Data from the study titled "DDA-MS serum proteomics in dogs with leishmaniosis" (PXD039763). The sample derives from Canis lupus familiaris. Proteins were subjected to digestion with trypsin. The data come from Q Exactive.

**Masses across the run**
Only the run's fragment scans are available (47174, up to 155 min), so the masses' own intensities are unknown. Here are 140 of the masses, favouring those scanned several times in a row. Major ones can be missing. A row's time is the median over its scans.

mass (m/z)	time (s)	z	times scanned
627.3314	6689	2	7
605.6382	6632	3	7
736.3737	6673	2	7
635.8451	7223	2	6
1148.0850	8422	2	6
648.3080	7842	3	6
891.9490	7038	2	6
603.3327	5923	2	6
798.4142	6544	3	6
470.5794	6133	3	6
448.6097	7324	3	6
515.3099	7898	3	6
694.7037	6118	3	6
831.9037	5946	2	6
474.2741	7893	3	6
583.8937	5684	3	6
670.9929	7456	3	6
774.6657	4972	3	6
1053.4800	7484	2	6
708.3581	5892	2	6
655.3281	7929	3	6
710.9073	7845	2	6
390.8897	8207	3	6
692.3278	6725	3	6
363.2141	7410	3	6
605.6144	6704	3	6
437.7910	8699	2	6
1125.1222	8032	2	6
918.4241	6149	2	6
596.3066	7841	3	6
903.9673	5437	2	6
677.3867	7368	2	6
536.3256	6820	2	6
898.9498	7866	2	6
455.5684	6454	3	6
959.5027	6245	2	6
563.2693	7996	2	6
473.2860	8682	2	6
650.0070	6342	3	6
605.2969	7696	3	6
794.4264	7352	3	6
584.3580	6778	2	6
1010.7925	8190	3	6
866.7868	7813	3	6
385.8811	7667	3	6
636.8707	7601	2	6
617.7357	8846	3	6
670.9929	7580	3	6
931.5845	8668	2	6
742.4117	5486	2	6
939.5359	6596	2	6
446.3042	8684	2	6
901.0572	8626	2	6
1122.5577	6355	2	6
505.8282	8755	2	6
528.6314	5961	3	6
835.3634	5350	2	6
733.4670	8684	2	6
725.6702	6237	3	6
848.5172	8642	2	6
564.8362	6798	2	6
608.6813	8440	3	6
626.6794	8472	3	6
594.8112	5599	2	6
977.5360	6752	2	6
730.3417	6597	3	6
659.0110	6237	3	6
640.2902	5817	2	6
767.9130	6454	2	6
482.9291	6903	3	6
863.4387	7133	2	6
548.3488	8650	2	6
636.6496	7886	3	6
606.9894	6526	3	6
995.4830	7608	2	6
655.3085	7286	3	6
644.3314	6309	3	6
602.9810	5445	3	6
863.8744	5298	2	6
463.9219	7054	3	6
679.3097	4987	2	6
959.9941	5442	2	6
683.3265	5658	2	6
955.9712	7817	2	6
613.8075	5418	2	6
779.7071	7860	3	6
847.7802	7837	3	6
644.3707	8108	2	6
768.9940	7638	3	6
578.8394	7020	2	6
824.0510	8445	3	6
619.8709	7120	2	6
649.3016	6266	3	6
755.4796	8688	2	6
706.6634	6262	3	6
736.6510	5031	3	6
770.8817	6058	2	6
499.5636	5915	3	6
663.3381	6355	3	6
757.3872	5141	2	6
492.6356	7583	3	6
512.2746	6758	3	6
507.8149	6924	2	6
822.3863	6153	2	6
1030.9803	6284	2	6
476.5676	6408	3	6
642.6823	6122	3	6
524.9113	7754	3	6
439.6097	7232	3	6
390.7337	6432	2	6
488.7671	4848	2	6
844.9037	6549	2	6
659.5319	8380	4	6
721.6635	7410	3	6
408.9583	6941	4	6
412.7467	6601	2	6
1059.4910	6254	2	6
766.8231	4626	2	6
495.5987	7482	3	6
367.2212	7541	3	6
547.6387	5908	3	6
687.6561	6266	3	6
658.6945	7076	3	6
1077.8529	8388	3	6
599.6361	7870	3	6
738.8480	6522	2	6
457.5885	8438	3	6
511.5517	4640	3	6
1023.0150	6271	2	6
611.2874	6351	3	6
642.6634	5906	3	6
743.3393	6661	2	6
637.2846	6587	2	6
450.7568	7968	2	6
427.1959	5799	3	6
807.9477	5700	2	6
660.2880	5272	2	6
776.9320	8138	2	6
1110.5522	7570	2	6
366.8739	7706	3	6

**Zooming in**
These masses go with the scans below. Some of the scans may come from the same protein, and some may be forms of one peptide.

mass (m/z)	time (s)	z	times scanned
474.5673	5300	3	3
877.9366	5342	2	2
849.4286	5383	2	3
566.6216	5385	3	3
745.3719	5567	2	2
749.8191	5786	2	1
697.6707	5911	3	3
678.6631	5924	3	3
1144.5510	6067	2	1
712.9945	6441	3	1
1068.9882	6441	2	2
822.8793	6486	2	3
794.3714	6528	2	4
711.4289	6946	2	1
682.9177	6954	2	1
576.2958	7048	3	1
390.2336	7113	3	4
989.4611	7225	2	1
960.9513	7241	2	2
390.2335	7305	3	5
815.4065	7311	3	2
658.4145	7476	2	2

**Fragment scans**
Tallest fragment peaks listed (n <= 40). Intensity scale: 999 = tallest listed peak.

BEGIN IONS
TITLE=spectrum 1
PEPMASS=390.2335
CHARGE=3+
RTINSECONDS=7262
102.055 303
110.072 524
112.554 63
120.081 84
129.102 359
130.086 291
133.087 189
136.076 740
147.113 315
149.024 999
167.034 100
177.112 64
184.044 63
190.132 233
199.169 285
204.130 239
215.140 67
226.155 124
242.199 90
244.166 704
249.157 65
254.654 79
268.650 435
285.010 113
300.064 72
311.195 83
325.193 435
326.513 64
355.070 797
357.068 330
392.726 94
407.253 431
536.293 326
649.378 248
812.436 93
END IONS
Likeliest peptide: RHELLPIYK (probable, 85%); something unlisted (outside chance, 15%)
Assigned peaks: 102.055 Imm-E | 110.072 Imm-H | 129.102 y1-H2O | 130.086 y1-NH3 | 136.076 Imm-Y | 147.113 y1 | 268.650 b4(2+) | 325.193 b5(2+) | 536.293 b4 | 649.378 b5

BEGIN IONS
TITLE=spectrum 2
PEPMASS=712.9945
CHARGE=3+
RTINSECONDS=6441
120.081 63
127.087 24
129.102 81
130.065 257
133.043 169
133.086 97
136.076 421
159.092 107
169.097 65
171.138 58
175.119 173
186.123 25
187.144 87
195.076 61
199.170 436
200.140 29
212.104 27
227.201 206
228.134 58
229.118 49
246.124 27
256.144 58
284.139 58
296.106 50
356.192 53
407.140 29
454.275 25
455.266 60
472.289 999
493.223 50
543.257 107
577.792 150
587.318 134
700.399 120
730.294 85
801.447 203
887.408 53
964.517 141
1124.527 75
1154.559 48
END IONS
Likeliest peptide: NPDGSTTGPWC[Carbamidomethyl]YTIDPTVR (secure, 99%)
Assigned peaks: 133.043 Imm-C(cam) | 136.076 Imm-Y | 159.092 Imm-W | 175.119 y1 | 195.076 b2-NH3 | 212.104 b2 | 228.134 y4-NH3(2+) | 229.118 internal-ID | 256.144 internal-PW-CO | 284.139 internal-PW | 454.275 y4-H2O | 455.266 y4-NH3 | 472.289 y4 | 587.318 y5 | 700.399 y6 | 730.294 b8 | 801.447 y7 | 964.517 y8

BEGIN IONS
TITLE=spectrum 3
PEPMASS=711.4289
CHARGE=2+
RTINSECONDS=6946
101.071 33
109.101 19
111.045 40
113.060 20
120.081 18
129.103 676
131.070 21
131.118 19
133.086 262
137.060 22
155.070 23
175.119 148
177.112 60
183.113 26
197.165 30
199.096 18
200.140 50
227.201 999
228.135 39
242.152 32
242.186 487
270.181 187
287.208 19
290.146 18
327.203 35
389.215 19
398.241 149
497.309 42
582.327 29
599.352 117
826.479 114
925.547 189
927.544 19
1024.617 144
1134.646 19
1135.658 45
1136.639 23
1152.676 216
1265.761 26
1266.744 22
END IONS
Likeliest peptide: [Carbamidomethyl]-VLQVVNLPIVDR (favoured, 80%); something unlisted (outside chance, 20%)
Assigned peaks: 101.071 Imm-Q | 129.103 a1 | 175.119 y1 | 200.140 internal-QV-CO | 228.135 internal-QV | 242.152 internal-LQ | 242.186 a2 | 270.181 b2 | 290.146 y2 | 327.203 internal-QVV | 389.215 y3 | 398.241 b3 | 497.309 b4 | 582.327 y5-NH3 | 599.352 y5 | 826.479 y7 | 925.547 y8 | 1024.617 y9 | 1135.658 y10-NH3 | 1152.676 y10 | 1265.761 y11

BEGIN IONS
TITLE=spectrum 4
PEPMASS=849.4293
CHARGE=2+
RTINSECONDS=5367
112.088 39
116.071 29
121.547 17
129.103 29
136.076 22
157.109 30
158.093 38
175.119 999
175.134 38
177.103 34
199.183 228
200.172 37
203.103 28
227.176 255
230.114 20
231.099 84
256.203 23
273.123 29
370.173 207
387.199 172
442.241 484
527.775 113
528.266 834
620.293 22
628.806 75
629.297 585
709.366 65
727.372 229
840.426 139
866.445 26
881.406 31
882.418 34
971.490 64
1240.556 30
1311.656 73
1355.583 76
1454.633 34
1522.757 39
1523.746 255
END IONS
Likeliest peptide: LLVDSDGDRPSGVPDR (probable, 90%)
Assigned peaks: 112.088 Imm-R-NH3 | 157.109 y1-H2O | 158.093 y1-NH3 | 175.119 y1 | 199.183 a2 | 227.176 b2 | 273.123 y2-NH3 | 370.173 y3-NH3 | 387.199 y3 | 442.241 y8(2+) | 528.266 y10(2+) | 620.293 y12-H2O(2+) | 629.297 y12(2+) | 709.366 y7-H2O | 727.372 y7 | 840.426 p-H2O(2+) | 866.445 y8-NH3 | 1240.556 y12-NH3 | 1311.656 b13 | 1355.583 y13-NH3 | 1523.746 b15

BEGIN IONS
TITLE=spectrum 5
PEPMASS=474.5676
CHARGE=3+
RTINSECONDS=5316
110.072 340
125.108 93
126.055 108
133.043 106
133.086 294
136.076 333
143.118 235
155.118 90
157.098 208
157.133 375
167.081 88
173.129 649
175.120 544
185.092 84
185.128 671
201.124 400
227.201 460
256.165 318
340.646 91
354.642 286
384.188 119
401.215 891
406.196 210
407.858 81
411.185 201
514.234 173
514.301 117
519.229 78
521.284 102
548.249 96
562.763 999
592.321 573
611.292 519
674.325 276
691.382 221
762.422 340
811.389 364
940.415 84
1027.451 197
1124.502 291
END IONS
Likeliest peptide: LSPPSEHC[Carbamidomethyl]IPER (secure, 99%)
Assigned peaks: 110.072 Imm-H | 133.043 Imm-C(cam) | 157.098 internal-SP-CO | 167.081 internal-SP-H2O | 173.129 a2 | 175.120 y1 | 185.092 internal-SP | 201.124 b2 | 384.188 y3-NH3 | 401.215 y3 | 406.196 y6(2+) | 407.858 y10(3+) | 411.185 internal-PPSE | 514.234 y8(2+) | 514.301 y4 | 548.249 internal-PPSEH | 562.763 y9(2+) | 611.292 b6 | 674.325 y5 | 811.389 y6 | 940.415 y7 | 1027.451 y8 | 1124.502 y9

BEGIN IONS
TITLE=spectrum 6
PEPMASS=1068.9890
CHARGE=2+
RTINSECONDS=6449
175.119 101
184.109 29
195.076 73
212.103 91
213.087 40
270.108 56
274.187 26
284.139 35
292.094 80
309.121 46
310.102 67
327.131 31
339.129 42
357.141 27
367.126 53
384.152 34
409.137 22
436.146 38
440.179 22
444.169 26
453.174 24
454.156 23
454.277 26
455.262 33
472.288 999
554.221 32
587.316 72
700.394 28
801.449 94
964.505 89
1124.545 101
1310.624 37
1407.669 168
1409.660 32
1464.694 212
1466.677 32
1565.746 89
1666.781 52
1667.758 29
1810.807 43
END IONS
The same neutral mass as scan 2, in a different charge state and at about the same time. Shared peaks include that scan's b2, y1, y4, y5, y6, y7 and y8.
Likeliest peptide: NPDGSTTGPWC[Carbamidomethyl]YTIDPTVR (secure, 99%)
Assigned peaks: 175.119 y1 | 184.109 a2 | 195.076 b2-NH3 | 212.103 b2 | 213.087 internal-PD | 270.108 internal-PDG | 274.187 y2 | 284.139 internal-PW | 309.121 b3-H2O | 310.102 b3-NH3 | 327.131 b3 | 357.141 internal-PDGS | 367.126 b4-NH3 | 384.152 b4 | 444.169 internal-PWC[Carbamidomethyl] | 453.174 b5-H2O | 454.156 b5-NH3 | 454.277 y4-H2O | 455.262 y4-NH3 | 472.288 y4 | 554.221 b6-H2O | 587.316 y5 | 700.394 y6 | 801.449 y7 | 964.505 y8 | 1124.545 y9 | 1310.624 y10 | 1407.669 y11 | 1464.694 y12 | 1565.746 y13 | 1666.781 y14

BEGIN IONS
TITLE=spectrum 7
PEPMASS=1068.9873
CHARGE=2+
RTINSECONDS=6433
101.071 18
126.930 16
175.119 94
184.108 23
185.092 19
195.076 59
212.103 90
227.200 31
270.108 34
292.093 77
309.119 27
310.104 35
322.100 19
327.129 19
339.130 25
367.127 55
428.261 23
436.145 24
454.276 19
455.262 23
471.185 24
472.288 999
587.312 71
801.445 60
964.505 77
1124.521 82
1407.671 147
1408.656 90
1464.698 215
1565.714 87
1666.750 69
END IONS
The same neutral mass as scan 2, at another charge and at about the same time. The peaks in common include scan 2's b2, y1, y4, y5, y7 and y8.
Likeliest peptide: NPDGSTTGPWC[Carbamidomethyl]YTIDPTVR (secure, 99%)
Assigned peaks: 175.119 y1 | 184.108 a2 | 195.076 b2-NH3 | 212.103 b2 | 270.108 internal-PDG | 309.119 b3-H2O | 310.104 b3-NH3 | 327.129 b3 | 367.127 b4-NH3 | 454.276 y4-H2O | 455.262 y4-NH3 | 471.185 b5 | 472.288 y4 | 587.312 y5 | 801.445 y7 | 964.505 y8 | 1407.671 y11 | 1464.698 y12

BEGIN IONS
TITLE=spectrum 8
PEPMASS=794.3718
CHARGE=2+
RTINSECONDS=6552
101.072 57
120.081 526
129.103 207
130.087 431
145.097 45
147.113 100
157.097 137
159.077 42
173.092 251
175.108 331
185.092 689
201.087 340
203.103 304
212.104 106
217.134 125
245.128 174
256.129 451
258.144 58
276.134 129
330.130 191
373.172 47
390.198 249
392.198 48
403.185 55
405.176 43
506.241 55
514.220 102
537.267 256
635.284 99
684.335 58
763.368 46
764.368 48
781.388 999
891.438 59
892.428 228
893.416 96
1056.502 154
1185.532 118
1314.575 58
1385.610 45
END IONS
Likeliest peptide: TTAEEFQPFFNEK (secure, 99%)
Assigned peaks: 101.072 Imm-Q | 120.081 Imm-F | 129.103 y1-H2O | 130.087 y1-NH3 | 145.097 internal-TA-CO | 147.113 y1 | 173.092 internal-TA | 175.108 a2 | 185.092 b2-H2O | 201.087 internal-AE | 203.103 b2 | 217.134 internal-PF-CO | 245.128 internal-PF | 256.129 b3-H2O | 258.144 y2-H2O | 276.134 internal-FQ | 330.130 internal-AEE | 373.172 y3-NH3 | 390.198 y3 | 392.198 internal-PFF | 403.185 b4 | 405.176 internal-EFQ | 506.241 internal-PFFN | 514.220 b5-H2O | 537.267 y4 | 635.284 internal-PFFNE | 684.335 y5 | 763.368 y6-H2O | 764.368 y6-NH3 | 781.388 y6 | 891.438 y7-H2O | 892.428 y7-NH3 | 1056.502 y8

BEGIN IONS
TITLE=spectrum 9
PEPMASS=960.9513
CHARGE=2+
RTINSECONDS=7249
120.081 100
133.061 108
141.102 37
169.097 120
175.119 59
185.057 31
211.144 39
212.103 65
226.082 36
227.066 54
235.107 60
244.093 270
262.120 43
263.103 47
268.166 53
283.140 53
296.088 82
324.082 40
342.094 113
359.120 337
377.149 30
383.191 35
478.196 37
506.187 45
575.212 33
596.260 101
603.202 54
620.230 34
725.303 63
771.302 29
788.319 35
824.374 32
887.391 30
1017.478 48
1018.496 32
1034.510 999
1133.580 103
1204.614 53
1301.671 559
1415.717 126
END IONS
Likeliest peptide: DQDFNPAVPLVENFC[Carbamidomethyl]R (secure, 99%)
Assigned peaks: 120.081 Imm-F | 141.102 internal-PA-CO | 169.097 internal-PA | 175.119 y1 | 211.144 internal-PL | 212.103 internal-NP | 226.082 b2-H2O | 227.066 b2-NH3 | 235.107 internal-DF-CO | 244.093 b2 | 262.120 internal-FN | 263.103 internal-DF | 268.166 internal-PAV | 283.140 internal-NPA | 342.094 b3-NH3 | 359.120 b3 | 377.149 internal-DFN | 478.196 a4 | 506.187 b4 | 596.260 y4 | 603.202 b5-NH3 | 620.230 b5 | 725.303 y5 | 771.302 b7-NH3 | 788.319 b7 | 824.374 y6 | 887.391 b8 | 1017.478 y8-NH3 | 1034.510 y8 | 1133.580 y9 | 1204.614 y10 | 1301.671 y11 | 1415.717 y12

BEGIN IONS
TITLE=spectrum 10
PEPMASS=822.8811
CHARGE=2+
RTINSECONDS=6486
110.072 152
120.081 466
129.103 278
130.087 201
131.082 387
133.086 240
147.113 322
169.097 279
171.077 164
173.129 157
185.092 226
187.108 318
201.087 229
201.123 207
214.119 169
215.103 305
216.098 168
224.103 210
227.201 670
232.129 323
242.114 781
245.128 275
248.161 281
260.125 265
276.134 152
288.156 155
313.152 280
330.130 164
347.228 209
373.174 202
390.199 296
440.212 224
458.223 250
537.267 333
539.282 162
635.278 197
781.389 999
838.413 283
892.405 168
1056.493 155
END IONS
Likeliest peptide: [Carbamidomethyl]-TTAEEFQPFFNEK (uncertain, 40%); something unlisted (uncertain, 60%)
Assigned peaks: 120.081 Imm-F | 129.103 y1-H2O | 130.087 y1-NH3 | 131.082 a1 | 147.113 y1 | 201.087 internal-AE | 232.129 a2 | 242.114 b2-H2O | 245.128 internal-PF | 260.125 b2 | 276.134 internal-FQ | 313.152 b3-H2O | 330.130 internal-AEE | 373.174 y3-NH3 | 390.199 y3 | 537.267 y4 | 781.389 y6

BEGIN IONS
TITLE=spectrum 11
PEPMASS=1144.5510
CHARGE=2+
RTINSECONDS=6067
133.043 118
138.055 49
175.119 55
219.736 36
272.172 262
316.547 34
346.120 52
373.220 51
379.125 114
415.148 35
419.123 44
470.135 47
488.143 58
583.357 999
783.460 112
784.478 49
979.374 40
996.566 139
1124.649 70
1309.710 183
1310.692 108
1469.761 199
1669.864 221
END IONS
Likeliest peptide: EEC[Carbamidomethyl]SISLC[Carbamidomethyl]GQQGGVTVPLTPR (probable, 90%)
Assigned peaks: 133.043 Imm-C(cam) | 175.119 y1 | 272.172 y2 | 346.120 internal-C[Carbamidomethyl]GQ | 373.220 y3 | 419.123 b3 | 488.143 b4-H2O | 583.357 y5 | 783.460 y7 | 979.374 b8 | 996.566 y10 | 1124.649 y11 | 1309.710 y13 | 1469.761 y14 | 1669.864 y16

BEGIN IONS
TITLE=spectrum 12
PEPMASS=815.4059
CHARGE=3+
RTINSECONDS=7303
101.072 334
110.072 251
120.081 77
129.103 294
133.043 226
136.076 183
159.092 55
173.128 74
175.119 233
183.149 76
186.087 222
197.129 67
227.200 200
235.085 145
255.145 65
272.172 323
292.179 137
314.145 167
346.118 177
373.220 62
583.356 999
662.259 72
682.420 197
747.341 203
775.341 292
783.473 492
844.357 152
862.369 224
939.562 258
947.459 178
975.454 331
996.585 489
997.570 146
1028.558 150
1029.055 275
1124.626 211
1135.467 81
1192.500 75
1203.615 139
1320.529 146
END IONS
Against scan 11, the neutral mass is about 156.11 Da heavier. The peaks in common include scan 11's y1, y2, y3, y5, y7 and y10.
Likeliest peptide: REEC[Carbamidomethyl]SISLC[Carbamidomethyl]GQQGGVTVPLTPR (secure, 99%)
Assigned peaks: 101.072 Imm-Q | 133.043 Imm-C(cam) | 175.119 y1 | 186.087 internal-GQ | 197.129 internal-VP | 255.145 y2-NH3 | 272.172 y2 | 292.179 y5(2+) | 314.145 internal-GQQ | 346.118 internal-C[Carbamidomethyl]GQ | 373.220 y3 | 583.356 y5 | 662.259 b5 | 682.420 y6 | 747.341 a6 | 775.341 b6 | 783.473 y7 | 844.357 b7-H2O | 862.369 b7 | 939.562 y9 | 947.459 a8 | 975.454 b8 | 996.585 y10 | 1192.500 b10

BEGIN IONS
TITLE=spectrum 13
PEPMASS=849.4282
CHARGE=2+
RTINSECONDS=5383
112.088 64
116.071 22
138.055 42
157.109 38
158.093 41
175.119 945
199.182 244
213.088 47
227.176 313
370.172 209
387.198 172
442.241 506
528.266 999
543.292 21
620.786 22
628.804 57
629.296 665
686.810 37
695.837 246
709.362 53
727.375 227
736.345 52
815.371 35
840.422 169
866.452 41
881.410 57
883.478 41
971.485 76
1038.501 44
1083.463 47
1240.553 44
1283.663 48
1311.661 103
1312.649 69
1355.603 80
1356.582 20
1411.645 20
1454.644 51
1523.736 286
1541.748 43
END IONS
Same precursor as scan 4 and at about the same time. The peaks in common include scan 4's b13, b15, y1, y3, y7, y8(2+), y10(2+) and y12(2+).
Likeliest peptide: LLVDSDGDRPSGVPDR (secure, 99%)
Assigned peaks: 112.088 Imm-R-NH3 | 157.109 y1-H2O | 158.093 y1-NH3 | 175.119 y1 | 199.182 a2 | 213.088 internal-PD | 227.176 b2 | 370.172 y3-NH3 | 387.198 y3 | 442.241 y8(2+) | 528.266 y10(2+) | 543.292 y5 | 620.786 y12-NH3(2+) | 629.296 y12(2+) | 686.810 y13(2+) | 709.362 y7-H2O | 727.375 y7 | 736.345 y14(2+) | 815.371 b8 | 840.422 p-H2O(2+) | 866.452 y8-NH3 | 883.478 y8 | 971.485 b9 | 1038.501 y10-NH3 | 1240.553 y12-NH3 | 1283.663 a13 | 1311.661 b13 | 1454.644 y14-NH3 | 1523.736 b15

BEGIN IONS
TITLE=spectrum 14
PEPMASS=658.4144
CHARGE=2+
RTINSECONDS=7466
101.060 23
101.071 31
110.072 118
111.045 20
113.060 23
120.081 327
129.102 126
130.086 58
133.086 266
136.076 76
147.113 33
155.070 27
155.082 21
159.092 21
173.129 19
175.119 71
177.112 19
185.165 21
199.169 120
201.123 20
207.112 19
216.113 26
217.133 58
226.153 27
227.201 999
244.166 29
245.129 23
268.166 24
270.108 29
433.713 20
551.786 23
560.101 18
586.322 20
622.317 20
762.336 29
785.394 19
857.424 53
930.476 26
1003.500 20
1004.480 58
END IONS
Likeliest peptide: unassigned

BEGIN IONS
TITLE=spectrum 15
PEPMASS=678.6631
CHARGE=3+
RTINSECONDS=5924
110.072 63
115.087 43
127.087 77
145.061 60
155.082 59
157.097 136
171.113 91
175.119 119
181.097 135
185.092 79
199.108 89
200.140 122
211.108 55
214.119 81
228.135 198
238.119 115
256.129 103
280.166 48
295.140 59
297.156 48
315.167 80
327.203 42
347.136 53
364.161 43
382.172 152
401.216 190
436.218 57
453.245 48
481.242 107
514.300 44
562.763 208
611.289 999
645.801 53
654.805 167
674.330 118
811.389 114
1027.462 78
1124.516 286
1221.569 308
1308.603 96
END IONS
Relative to scan 5, the neutral mass is about 612.29 Da heavier. The peaks in common include scan 5's y1, y3, y4, y5, y6, y8, y9 and y9(2+).
Likeliest peptide: SGGPTVNLSPPSEHC[Carbamidomethyl]IPER (secure, 99%)
Assigned peaks: 110.072 Imm-H | 127.087 internal-GP-CO | 145.061 b2 | 155.082 internal-GP | 157.097 internal-SP-CO | 171.113 internal-PT-CO | 175.119 y1 | 181.097 internal-PT-H2O | 185.092 internal-SP | 199.108 internal-PT | 200.140 internal-NL-CO | 214.119 internal-VN | 228.135 internal-NL | 238.119 internal-GPT-H2O | 256.129 internal-GPT | 297.156 internal-TVN-H2O | 315.167 internal-TVN | 327.203 internal-VNL | 382.172 b5-H2O | 401.216 y3 | 481.242 b6-H2O | 514.300 y4 | 562.763 y9(2+) | 611.289 y10(2+) | 645.801 y11-H2O(2+) | 654.805 y11(2+) | 674.330 y5 | 811.389 y6 | 1027.462 y8 | 1124.516 y9 | 1221.569 y10 | 1308.603 y11

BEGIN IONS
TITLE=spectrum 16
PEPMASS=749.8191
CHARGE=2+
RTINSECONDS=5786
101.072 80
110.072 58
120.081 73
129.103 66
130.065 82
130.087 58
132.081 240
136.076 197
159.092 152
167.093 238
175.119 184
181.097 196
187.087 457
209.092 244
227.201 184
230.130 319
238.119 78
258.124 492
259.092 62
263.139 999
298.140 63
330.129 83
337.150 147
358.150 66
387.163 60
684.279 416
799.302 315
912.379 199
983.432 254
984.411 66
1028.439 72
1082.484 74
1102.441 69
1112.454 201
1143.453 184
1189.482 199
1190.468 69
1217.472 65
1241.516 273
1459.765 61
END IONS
Likeliest peptide: AWEEALDGYC[Carbamidomethyl]ER (secure, 99%)
Assigned peaks: 136.076 Imm-Y | 159.092 Imm-W | 175.119 y1 | 230.130 a2 | 258.124 b2 | 259.092 internal-EE | 330.129 internal-EEA | 387.163 b3 | 684.279 y5 | 799.302 y6 | 912.379 y7 | 983.432 y8 | 1112.454 y9 | 1241.516 y10

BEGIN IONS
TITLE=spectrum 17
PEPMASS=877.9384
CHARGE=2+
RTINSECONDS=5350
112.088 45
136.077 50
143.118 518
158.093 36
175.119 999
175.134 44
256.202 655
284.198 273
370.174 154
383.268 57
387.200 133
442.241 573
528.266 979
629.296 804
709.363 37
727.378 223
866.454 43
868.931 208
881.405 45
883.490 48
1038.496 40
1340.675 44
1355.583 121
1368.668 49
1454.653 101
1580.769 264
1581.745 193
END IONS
Compared with scan 4, this peptide measures about 57.02 Da heavier. Recurring here: scan 4's y1, y3, y7, y8(2+), y10(2+) and y12(2+). Shifted by that mass: that scan's b2 to 284.198, b13 to 1368.668, b15 to 1580.769.
Likeliest peptide: [Carbamidomethyl]-LLVDSDGDRPSGVPDR (favoured, 70%); something unlisted (outside chance, 30%)
Assigned peaks: 112.088 Imm-R-NH3 | 143.118 a1 | 158.093 y1-NH3 | 175.119 y1 | 256.202 a2 | 284.198 b2 | 370.174 y3-NH3 | 383.268 b3 | 387.200 y3 | 442.241 y8(2+) | 528.266 y10(2+) | 629.296 y12(2+) | 709.363 y7-H2O | 727.378 y7 | 866.454 y8-NH3 | 868.931 p-H2O(2+) | 1038.496 y10-NH3 | 1355.583 y13-NH3 | 1368.668 b13 | 1454.653 y14-NH3 | 1580.769 b15

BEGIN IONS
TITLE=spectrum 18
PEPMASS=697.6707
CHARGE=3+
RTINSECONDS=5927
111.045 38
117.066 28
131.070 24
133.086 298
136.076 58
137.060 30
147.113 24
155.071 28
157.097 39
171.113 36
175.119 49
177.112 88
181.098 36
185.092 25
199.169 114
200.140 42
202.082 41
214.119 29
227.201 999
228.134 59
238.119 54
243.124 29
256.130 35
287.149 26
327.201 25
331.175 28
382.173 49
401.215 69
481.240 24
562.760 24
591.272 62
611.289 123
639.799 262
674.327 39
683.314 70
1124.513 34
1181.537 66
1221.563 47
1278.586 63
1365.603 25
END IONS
Likeliest peptide: SGGPTVNLSPPSEH[Carbamidomethyl]C[Carbamidomethyl]IPER (outside chance, 30%); SGGPTVNLSPPSE[Carbamidomethyl]HC[Carbamidomethyl]IPER (outside chance, 10%); something unlisted (uncertain, 60%)
The site of the modification is ambiguous.
Assigned peaks for the leading candidate: 117.066 a2 | 175.119 y1 | 202.082 b3 | 238.119 internal-GPT-H2O | 256.130 internal-GPT | 327.201 internal-VNL | 382.173 b5-H2O | 401.215 y3 | 481.240 b6-H2O | 591.272 y9(2+) | 639.799 y10(2+) | 674.327 y5 | 683.314 y11(2+) | 1181.537 y9 | 1278.586 y10

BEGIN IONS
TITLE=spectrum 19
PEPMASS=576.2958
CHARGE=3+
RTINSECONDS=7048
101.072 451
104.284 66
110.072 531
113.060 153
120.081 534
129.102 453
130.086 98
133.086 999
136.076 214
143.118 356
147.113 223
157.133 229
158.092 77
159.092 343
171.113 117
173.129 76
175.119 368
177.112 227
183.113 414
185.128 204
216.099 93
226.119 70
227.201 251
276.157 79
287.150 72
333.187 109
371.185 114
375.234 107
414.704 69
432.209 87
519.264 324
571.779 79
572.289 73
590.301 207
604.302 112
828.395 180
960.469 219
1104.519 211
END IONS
Likeliest peptide: LAVTTHGSPC[Carbamidomethyl]LAWASR (secure, 99%)
Assigned peaks: 110.072 Imm-H | 157.133 a2 | 158.092 y1-NH3 | 159.092 Imm-W | 175.119 y1 | 185.128 b2 | 333.187 y3 | 432.209 y7(2+) | 519.264 y4 | 572.289 y5-H2O | 590.301 y5 | 960.469 y8 | 1104.519 y10

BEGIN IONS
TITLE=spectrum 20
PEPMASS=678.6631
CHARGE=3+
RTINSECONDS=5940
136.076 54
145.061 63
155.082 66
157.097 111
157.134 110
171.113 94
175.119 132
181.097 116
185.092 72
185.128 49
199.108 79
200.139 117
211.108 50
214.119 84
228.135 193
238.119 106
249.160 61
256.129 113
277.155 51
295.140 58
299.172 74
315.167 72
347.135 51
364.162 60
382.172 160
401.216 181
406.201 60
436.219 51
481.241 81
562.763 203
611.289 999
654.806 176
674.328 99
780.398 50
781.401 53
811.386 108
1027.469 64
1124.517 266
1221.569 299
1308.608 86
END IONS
The same precursor as scan 15 and at about the same time. Recurring here: scan 15's y6, y8, y9, y9(2+), y10, y10(2+), y11 and y11(2+).
Likeliest peptide: SGGPTVNLSPPSEHC[Carbamidomethyl]IPER (secure, 99%)
Assigned peaks: 145.061 b2 | 155.082 internal-GP | 157.097 internal-SP-CO | 171.113 internal-PT-CO | 175.119 y1 | 181.097 internal-PT-H2O | 185.092 internal-SP | 199.108 internal-PT | 200.139 internal-NL-CO | 214.119 internal-VN | 228.135 internal-NL | 238.119 internal-GPT-H2O | 256.129 internal-GPT | 315.167 internal-TVN | 382.172 b5-H2O | 401.216 y3 | 406.201 y6(2+) | 481.241 b6-H2O | 562.763 y9(2+) | 611.289 y10(2+) | 654.806 y11(2+) | 674.328 y5 | 811.386 y6 | 1027.469 y8 | 1124.517 y9 | 1221.569 y10 | 1308.608 y11

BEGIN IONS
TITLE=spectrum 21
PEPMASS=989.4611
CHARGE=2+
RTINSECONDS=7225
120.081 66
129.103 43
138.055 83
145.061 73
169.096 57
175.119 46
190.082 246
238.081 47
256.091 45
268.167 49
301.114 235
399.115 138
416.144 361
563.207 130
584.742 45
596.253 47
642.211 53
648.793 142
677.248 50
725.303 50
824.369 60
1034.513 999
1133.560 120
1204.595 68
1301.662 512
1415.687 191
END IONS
Against scan 9, this peptide measures about 57.02 Da heavier. The peaks in common include scan 9's y4, y5, y6, y8, y9, y10, y11 and y12. Moved by the same mass: scan 9's b2 to 301.114, b3 to 416.144, b4 to 563.207, b5 to 677.248.
Likeliest peptide: [Carbamidomethyl]-DQDFNPAVPLVENFC[Carbamidomethyl]R (favoured, 65%); D[Carbamidomethyl]QDFNPAVPLVENFC[Carbamidomethyl]R (outside chance, 5%); something unlisted (outside chance, 30%)
The site of the modification is ambiguous.
Assigned peaks for the leading candidate: 120.081 Imm-F | 145.061 a1 | 169.096 internal-PA | 175.119 y1 | 301.114 b2 | 399.115 b3-NH3 | 416.144 b3 | 563.207 b4 | 596.253 y4 | 677.248 b5 | 725.303 y5 | 824.369 y6 | 1034.513 y8 | 1133.560 y9 | 1204.595 y10 | 1301.662 y11 | 1415.687 y12

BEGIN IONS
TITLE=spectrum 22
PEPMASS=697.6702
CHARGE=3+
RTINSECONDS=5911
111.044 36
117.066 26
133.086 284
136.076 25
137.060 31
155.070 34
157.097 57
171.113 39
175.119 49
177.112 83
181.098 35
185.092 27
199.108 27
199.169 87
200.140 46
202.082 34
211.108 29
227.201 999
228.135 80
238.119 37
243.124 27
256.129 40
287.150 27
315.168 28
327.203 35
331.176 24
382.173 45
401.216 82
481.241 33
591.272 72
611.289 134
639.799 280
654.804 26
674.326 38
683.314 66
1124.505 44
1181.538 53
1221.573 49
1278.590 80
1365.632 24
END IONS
Likeliest peptide: SGGPTVNLSPPSEH[Carbamidomethyl]C[Carbamidomethyl]IPER (outside chance, 30%); SGGPTVNLSPPSE[Carbamidomethyl]HC[Carbamidomethyl]IPER (outside chance, 10%); something unlisted (uncertain, 60%)
The site of the modification is ambiguous.
Assigned peaks for the leading candidate: 117.066 a2 | 175.119 y1 | 202.082 b3 | 238.119 internal-GPT-H2O | 256.129 internal-GPT | 315.168 internal-TVN | 327.203 internal-VNL | 382.173 b5-H2O | 401.216 y3 | 481.241 b6-H2O | 591.272 y9(2+) | 639.799 y10(2+) | 674.326 y5 | 683.314 y11(2+) | 1181.538 y9 | 1278.590 y10 | 1365.632 y11

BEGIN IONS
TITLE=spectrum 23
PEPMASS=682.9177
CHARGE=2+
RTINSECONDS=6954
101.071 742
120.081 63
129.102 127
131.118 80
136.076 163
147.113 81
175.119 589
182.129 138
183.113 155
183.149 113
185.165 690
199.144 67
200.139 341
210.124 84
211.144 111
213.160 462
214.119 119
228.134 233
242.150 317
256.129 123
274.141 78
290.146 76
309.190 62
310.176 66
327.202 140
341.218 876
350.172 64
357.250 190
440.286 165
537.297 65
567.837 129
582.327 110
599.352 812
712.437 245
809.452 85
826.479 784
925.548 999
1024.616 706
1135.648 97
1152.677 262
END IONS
Likeliest peptide: VLQVVNLPIVDR (secure, 99%)
Assigned peaks: 101.071 Imm-Q | 175.119 y1 | 183.149 internal-LP-CO | 185.165 a2 | 199.144 internal-VV | 200.139 internal-QV-CO | 211.144 internal-LP | 213.160 b2 | 214.119 internal-VN | 228.134 internal-QV | 242.150 internal-LQ | 290.146 y2 | 327.202 internal-QVV | 341.218 b3 | 440.286 b4 | 567.837 y10-H2O(2+) | 582.327 y5-NH3 | 599.352 y5 | 712.437 y6 | 809.452 y7-NH3 | 826.479 y7 | 925.548 y8 | 1024.616 y9 | 1135.648 y10-NH3 | 1152.677 y10

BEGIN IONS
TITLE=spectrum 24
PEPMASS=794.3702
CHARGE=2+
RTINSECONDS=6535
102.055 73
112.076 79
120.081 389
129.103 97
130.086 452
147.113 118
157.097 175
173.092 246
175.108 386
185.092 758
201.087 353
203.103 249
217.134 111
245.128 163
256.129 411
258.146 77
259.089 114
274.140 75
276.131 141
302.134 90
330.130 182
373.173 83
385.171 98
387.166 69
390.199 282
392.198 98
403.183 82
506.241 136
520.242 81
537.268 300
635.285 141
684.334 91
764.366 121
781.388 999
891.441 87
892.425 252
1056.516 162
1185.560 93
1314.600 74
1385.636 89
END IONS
The same precursor as scan 8 and at about the same time. The peaks in common include scan 8's b2, b4, y1, y3, y4, y5, y6 and y8.
Likeliest peptide: TTAEEFQPFFNEK (secure, 99%)
Assigned peaks: 102.055 Imm-E | 120.081 Imm-F | 129.103 y1-H2O | 130.086 y1-NH3 | 147.113 y1 | 173.092 internal-TA | 175.108 a2 | 185.092 b2-H2O | 201.087 internal-AE | 203.103 b2 | 217.134 internal-PF-CO | 245.128 internal-PF | 256.129 b3-H2O | 258.146 y2-H2O | 274.140 b3 | 302.134 internal-TAE | 330.130 internal-AEE | 373.173 y3-NH3 | 385.171 b4-H2O | 390.199 y3 | 392.198 internal-PFF | 403.183 b4 | 506.241 internal-PFFN | 520.242 y4-NH3 | 537.268 y4 | 635.285 internal-PFFNE | 684.334 y5 | 764.366 y6-NH3 | 781.388 y6 | 891.441 y7-H2O | 892.425 y7-NH3 | 1056.516 y8 | 1185.560 y9 | 1314.600 y10 | 1385.636 y11

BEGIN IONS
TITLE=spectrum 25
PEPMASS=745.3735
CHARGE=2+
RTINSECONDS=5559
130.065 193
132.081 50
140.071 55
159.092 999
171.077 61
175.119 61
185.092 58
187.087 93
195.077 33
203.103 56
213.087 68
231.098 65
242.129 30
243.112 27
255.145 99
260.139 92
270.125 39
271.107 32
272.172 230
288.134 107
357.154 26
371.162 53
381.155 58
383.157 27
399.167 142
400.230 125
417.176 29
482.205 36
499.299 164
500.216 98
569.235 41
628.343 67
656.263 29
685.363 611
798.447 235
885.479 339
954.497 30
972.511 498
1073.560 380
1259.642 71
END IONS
Likeliest peptide: ETWTSSIGEVQPR (probable, 90%)
Assigned peaks: 159.092 Imm-W | 175.119 y1 | 203.103 a2 | 213.087 b2-H2O | 231.098 b2 | 255.145 y2-NH3 | 260.139 internal-TW-CO | 270.125 internal-TW-H2O | 272.172 y2 | 288.134 internal-TW | 399.167 b3-H2O | 400.230 y3 | 417.176 b3 | 499.299 y4 | 500.216 b4-H2O | 628.343 y5 | 685.363 y6 | 798.447 y7 | 885.479 y8 | 954.497 y9-H2O | 972.511 y9 | 1073.560 y10 | 1259.642 y11

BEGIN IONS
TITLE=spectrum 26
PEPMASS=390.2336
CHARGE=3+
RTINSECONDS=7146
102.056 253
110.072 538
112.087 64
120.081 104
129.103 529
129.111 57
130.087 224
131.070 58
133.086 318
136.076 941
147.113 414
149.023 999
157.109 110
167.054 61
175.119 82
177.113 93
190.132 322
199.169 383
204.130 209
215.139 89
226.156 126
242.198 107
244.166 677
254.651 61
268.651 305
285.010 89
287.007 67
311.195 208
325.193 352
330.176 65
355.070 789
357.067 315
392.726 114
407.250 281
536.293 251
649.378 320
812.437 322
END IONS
The same precursor as scan 1, but 2 min earlier. The peaks in common include scan 1's b4, b4(2+), b5, b5(2+) and y1.
Likeliest peptide: RHELLPIYK (probable, 85%); something unlisted (outside chance, 15%)
Assigned peaks: 102.056 Imm-E | 110.072 Imm-H | 112.087 Imm-R-NH3 | 129.103 y1-H2O | 129.111 a1 | 130.087 y1-NH3 | 136.076 Imm-Y | 147.113 y1 | 268.651 b4(2+) | 325.193 b5(2+) | 536.293 b4 | 649.378 b5

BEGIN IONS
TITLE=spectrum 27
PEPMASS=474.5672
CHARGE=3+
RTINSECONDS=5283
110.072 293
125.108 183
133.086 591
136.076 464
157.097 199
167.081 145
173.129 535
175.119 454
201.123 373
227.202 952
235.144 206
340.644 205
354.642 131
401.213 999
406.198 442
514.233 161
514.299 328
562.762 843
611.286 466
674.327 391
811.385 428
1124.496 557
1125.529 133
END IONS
Same precursor as scan 5. The peaks in common include that scan's y1, y3, y4, y5, y6, y6(2+), y8(2+) and y9(2+).
Likeliest peptide: LSPPSEHC[Carbamidomethyl]IPER (secure, 99%)
Assigned peaks: 110.072 Imm-H | 173.129 a2 | 175.119 y1 | 201.123 b2 | 401.213 y3 | 406.198 y6(2+) | 514.233 y8(2+) | 514.299 y4 | 562.762 y9(2+) | 611.286 y10(2+) | 674.327 y5 | 811.385 y6

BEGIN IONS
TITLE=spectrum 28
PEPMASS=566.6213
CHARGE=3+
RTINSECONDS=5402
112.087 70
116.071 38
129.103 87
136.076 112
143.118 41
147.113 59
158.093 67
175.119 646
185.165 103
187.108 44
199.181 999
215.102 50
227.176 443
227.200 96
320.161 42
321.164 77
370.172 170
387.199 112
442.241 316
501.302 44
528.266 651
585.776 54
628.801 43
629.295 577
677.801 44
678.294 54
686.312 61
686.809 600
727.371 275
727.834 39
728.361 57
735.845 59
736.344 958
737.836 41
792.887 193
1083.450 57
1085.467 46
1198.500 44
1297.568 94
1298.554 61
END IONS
Same neutral mass as scan 13, in a different charge state and at about the same time. The peaks in common include that scan's y1, y3, y7, y8(2+), y10(2+), y12(2+), y13(2+) and y14(2+).
Likeliest peptide: LLVDSDGDRPSGVPDR (secure, 99%)
Assigned peaks: 112.087 Imm-R-NH3 | 158.093 y1-NH3 | 175.119 y1 | 187.108 internal-VD-CO | 199.181 a2 | 215.102 internal-VD | 227.176 b2 | 370.172 y3-NH3 | 387.199 y3 | 442.241 y8(2+) | 528.266 y10(2+) | 585.776 y11(2+) | 629.295 y12(2+) | 677.801 y13-H2O(2+) | 678.294 y13-NH3(2+) | 686.809 y13(2+) | 727.371 y7 | 727.834 y14-NH3(2+) | 736.344 y14(2+) | 792.887 y15(2+)

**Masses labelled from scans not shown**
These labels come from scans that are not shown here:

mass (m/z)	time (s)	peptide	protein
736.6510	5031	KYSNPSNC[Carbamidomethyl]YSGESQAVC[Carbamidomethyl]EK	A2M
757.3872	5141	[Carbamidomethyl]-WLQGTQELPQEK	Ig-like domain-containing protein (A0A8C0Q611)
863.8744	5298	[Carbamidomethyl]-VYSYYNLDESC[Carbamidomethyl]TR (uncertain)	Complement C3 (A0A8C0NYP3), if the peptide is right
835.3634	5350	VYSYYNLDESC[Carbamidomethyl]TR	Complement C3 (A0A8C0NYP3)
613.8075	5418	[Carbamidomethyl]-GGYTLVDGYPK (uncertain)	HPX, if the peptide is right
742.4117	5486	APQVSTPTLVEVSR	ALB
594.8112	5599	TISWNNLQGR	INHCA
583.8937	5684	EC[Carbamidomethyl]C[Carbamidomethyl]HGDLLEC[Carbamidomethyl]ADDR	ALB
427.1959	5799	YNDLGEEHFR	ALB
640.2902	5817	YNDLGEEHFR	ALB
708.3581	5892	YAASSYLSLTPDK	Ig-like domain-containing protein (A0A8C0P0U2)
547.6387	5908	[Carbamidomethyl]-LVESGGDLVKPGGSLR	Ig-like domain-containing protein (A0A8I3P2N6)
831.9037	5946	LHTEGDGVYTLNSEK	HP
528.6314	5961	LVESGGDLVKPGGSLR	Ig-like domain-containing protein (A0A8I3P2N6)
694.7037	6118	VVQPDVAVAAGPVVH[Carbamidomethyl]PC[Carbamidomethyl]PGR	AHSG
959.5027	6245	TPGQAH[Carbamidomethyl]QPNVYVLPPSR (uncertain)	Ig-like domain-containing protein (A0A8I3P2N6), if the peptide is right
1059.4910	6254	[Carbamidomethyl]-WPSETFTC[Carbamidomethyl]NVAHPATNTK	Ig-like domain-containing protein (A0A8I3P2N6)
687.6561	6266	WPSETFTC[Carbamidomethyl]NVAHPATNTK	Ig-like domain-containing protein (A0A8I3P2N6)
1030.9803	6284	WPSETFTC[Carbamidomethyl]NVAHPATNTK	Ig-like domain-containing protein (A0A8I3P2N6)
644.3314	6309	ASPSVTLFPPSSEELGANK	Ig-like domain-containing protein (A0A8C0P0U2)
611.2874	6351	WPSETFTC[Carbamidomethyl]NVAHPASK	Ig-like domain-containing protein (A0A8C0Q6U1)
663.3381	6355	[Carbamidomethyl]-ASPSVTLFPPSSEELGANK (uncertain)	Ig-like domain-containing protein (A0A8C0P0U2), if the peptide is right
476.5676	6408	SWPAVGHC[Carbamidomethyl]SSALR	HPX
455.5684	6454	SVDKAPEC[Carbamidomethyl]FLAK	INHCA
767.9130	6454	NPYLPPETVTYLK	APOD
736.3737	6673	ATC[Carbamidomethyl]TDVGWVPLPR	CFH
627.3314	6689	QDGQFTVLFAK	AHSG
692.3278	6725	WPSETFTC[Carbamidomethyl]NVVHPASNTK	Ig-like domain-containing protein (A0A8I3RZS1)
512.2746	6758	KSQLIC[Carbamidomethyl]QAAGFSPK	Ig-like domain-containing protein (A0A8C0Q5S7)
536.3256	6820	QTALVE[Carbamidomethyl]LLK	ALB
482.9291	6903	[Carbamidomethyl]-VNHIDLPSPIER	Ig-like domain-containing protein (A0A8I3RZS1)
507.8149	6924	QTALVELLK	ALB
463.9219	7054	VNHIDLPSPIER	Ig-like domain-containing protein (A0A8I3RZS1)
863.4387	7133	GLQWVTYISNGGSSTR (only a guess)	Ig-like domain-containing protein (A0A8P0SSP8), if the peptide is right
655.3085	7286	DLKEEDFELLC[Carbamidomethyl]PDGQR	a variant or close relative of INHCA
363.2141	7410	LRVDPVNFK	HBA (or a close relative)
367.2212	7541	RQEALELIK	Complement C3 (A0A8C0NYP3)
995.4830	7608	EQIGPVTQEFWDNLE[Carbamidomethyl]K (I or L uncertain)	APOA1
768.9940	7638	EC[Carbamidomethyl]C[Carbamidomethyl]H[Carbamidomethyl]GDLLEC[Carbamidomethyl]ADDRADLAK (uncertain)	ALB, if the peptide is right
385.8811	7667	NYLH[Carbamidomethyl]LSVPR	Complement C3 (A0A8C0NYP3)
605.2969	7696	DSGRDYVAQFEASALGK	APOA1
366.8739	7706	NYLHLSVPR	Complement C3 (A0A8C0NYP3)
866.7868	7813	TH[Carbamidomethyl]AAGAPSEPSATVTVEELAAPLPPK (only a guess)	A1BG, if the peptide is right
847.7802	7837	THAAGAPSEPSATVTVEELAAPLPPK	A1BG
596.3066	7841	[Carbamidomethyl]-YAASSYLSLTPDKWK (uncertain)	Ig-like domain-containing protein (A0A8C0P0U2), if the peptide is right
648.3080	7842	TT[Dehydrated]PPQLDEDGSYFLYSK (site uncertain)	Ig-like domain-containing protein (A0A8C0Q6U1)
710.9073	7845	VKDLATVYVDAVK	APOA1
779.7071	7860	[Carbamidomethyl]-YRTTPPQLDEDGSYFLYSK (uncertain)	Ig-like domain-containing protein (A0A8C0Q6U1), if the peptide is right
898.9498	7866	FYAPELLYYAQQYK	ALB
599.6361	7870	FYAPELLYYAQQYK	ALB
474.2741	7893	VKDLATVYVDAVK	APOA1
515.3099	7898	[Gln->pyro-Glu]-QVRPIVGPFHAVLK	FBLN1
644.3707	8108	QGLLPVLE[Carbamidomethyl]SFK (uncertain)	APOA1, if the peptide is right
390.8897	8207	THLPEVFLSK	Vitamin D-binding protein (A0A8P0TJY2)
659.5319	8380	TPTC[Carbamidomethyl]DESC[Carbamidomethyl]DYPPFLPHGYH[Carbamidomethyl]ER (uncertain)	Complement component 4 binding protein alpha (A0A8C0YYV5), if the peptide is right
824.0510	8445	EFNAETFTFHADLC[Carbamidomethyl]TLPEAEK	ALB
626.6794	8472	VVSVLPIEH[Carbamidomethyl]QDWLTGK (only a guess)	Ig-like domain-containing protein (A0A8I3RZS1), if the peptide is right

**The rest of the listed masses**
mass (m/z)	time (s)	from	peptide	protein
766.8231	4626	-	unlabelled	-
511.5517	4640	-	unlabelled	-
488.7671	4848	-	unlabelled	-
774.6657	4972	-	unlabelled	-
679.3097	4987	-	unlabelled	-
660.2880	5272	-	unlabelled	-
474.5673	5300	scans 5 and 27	LSPPSEHC[Carbamidomethyl]IPER	Prothrombin (A0A8C0SEK6)
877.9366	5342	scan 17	[Carbamidomethyl]-LLVDSDGDRPSGVPDR (uncertain)	Ig-like domain-containing protein (A0A8I3PRL9), if the peptide is right
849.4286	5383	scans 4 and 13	LLVDSDGDRPSGVPDR	Ig-like domain-containing protein (A0A8I3PRL9)
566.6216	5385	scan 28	LLVDSDGDRPSGVPDR	Ig-like domain-containing protein (A0A8I3PRL9)
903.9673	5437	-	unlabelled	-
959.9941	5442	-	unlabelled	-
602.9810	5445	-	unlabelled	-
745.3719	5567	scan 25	ETWTSSIGEVQPR	Prothrombin (A0A8C0SEK6)
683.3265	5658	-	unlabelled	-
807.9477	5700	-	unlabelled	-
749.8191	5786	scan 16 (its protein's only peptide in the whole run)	AWEEALDGYC[Carbamidomethyl]ER	ECM1 (rests on one peptide)
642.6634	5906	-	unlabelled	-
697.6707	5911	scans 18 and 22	SGGPTVNLSPPSEH[Carbamidomethyl]C[Carbamidomethyl]IPER (only a guess)	Prothrombin (A0A8C0SEK6), if the peptide is right
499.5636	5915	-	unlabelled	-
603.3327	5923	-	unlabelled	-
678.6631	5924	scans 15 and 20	SGGPTVNLSPPSEHC[Carbamidomethyl]IPER	Prothrombin (A0A8C0SEK6)
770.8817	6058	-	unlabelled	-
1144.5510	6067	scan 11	EEC[Carbamidomethyl]SISLC[Carbamidomethyl]GQQGGVTVPLTPR	Prothrombin (A0A8C0SEK6)
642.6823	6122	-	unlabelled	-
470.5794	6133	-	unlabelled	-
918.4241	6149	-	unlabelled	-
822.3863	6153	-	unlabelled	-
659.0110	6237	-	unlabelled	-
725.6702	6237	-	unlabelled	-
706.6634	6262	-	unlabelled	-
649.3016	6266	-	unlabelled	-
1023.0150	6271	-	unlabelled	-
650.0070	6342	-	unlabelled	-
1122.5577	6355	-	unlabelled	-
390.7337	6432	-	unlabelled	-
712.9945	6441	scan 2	NPDGSTTGPWC[Carbamidomethyl]YTIDPTVR	Prothrombin (A0A8C0SEK6)
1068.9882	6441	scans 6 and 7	NPDGSTTGPWC[Carbamidomethyl]YTIDPTVR	Prothrombin (A0A8C0SEK6)
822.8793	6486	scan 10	[Carbamidomethyl]-TTAEEFQPFFNEK (only a guess)	Prothrombin (A0A8C0SEK6), if the peptide is right
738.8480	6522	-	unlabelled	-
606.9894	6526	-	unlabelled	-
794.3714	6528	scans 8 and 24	TTAEEFQPFFNEK	Prothrombin (A0A8C0SEK6)
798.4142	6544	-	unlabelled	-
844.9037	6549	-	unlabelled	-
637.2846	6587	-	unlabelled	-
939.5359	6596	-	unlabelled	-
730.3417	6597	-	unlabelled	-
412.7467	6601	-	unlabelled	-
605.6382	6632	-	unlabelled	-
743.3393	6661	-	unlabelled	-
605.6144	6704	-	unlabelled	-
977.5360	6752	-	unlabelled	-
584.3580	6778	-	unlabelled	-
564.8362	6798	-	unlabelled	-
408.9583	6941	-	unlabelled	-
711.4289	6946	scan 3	[Carbamidomethyl]-VLQVVNLPIVDR (uncertain)	Prothrombin (A0A8C0SEK6), if the peptide is right
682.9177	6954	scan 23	VLQVVNLPIVDR	Prothrombin (A0A8C0SEK6)
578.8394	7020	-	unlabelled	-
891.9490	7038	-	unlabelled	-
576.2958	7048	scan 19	LAVTTHGSPC[Carbamidomethyl]LAWASR	Prothrombin (A0A8C0SEK6)
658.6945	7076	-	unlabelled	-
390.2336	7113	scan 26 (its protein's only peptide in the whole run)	RHELLPIYK	Zinc finger C2HC domain-containing protein 1A (A0A8C0N1M3) (rests on one peptide)
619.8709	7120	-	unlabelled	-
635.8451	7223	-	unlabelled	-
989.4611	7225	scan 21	[Carbamidomethyl]-DQDFNPAVPLVENFC[Carbamidomethyl]R (uncertain)	Prothrombin (A0A8C0SEK6), if the peptide is right
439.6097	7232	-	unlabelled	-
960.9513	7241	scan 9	DQDFNPAVPLVENFC[Carbamidomethyl]R	Prothrombin (A0A8C0SEK6)
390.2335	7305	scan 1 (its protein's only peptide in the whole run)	RHELLPIYK	Zinc finger C2HC domain-containing protein 1A (A0A8C0N1M3) (rests on one peptide)
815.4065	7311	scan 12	REEC[Carbamidomethyl]SISLC[Carbamidomethyl]GQQGGVTVPLTPR	Prothrombin (A0A8C0SEK6)
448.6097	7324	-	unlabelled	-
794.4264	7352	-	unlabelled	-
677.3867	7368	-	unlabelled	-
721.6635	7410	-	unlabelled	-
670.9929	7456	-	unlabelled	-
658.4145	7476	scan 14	unlabelled	-
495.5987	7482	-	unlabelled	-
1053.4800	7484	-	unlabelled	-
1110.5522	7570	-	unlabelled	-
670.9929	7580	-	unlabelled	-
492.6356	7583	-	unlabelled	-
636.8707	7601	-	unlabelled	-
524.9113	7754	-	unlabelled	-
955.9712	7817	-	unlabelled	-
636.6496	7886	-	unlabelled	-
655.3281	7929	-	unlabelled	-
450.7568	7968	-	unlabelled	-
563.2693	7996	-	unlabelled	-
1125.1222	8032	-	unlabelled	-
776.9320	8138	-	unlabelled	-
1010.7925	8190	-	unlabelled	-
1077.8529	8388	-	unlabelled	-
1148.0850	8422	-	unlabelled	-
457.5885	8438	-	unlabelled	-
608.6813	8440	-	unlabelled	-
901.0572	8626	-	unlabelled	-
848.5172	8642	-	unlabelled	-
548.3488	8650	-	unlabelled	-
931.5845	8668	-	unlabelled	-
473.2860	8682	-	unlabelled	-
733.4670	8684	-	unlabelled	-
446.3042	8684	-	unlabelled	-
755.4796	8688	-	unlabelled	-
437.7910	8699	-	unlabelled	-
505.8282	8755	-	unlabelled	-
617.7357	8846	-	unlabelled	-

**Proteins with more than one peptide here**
- Scans 2, 5, 6, 7, 8, 9, 11, 12, 15, 19, 20, 23, 24, 25 and 27: 10 peptides of Prothrombin (F2, A0A8C0SEK6). These scans cover residues 158-217, 225-240, 248-263, 314-326 and 523-547 of its 636 residues. Scans 3, 10, 18, 21 and 22 may belong here too.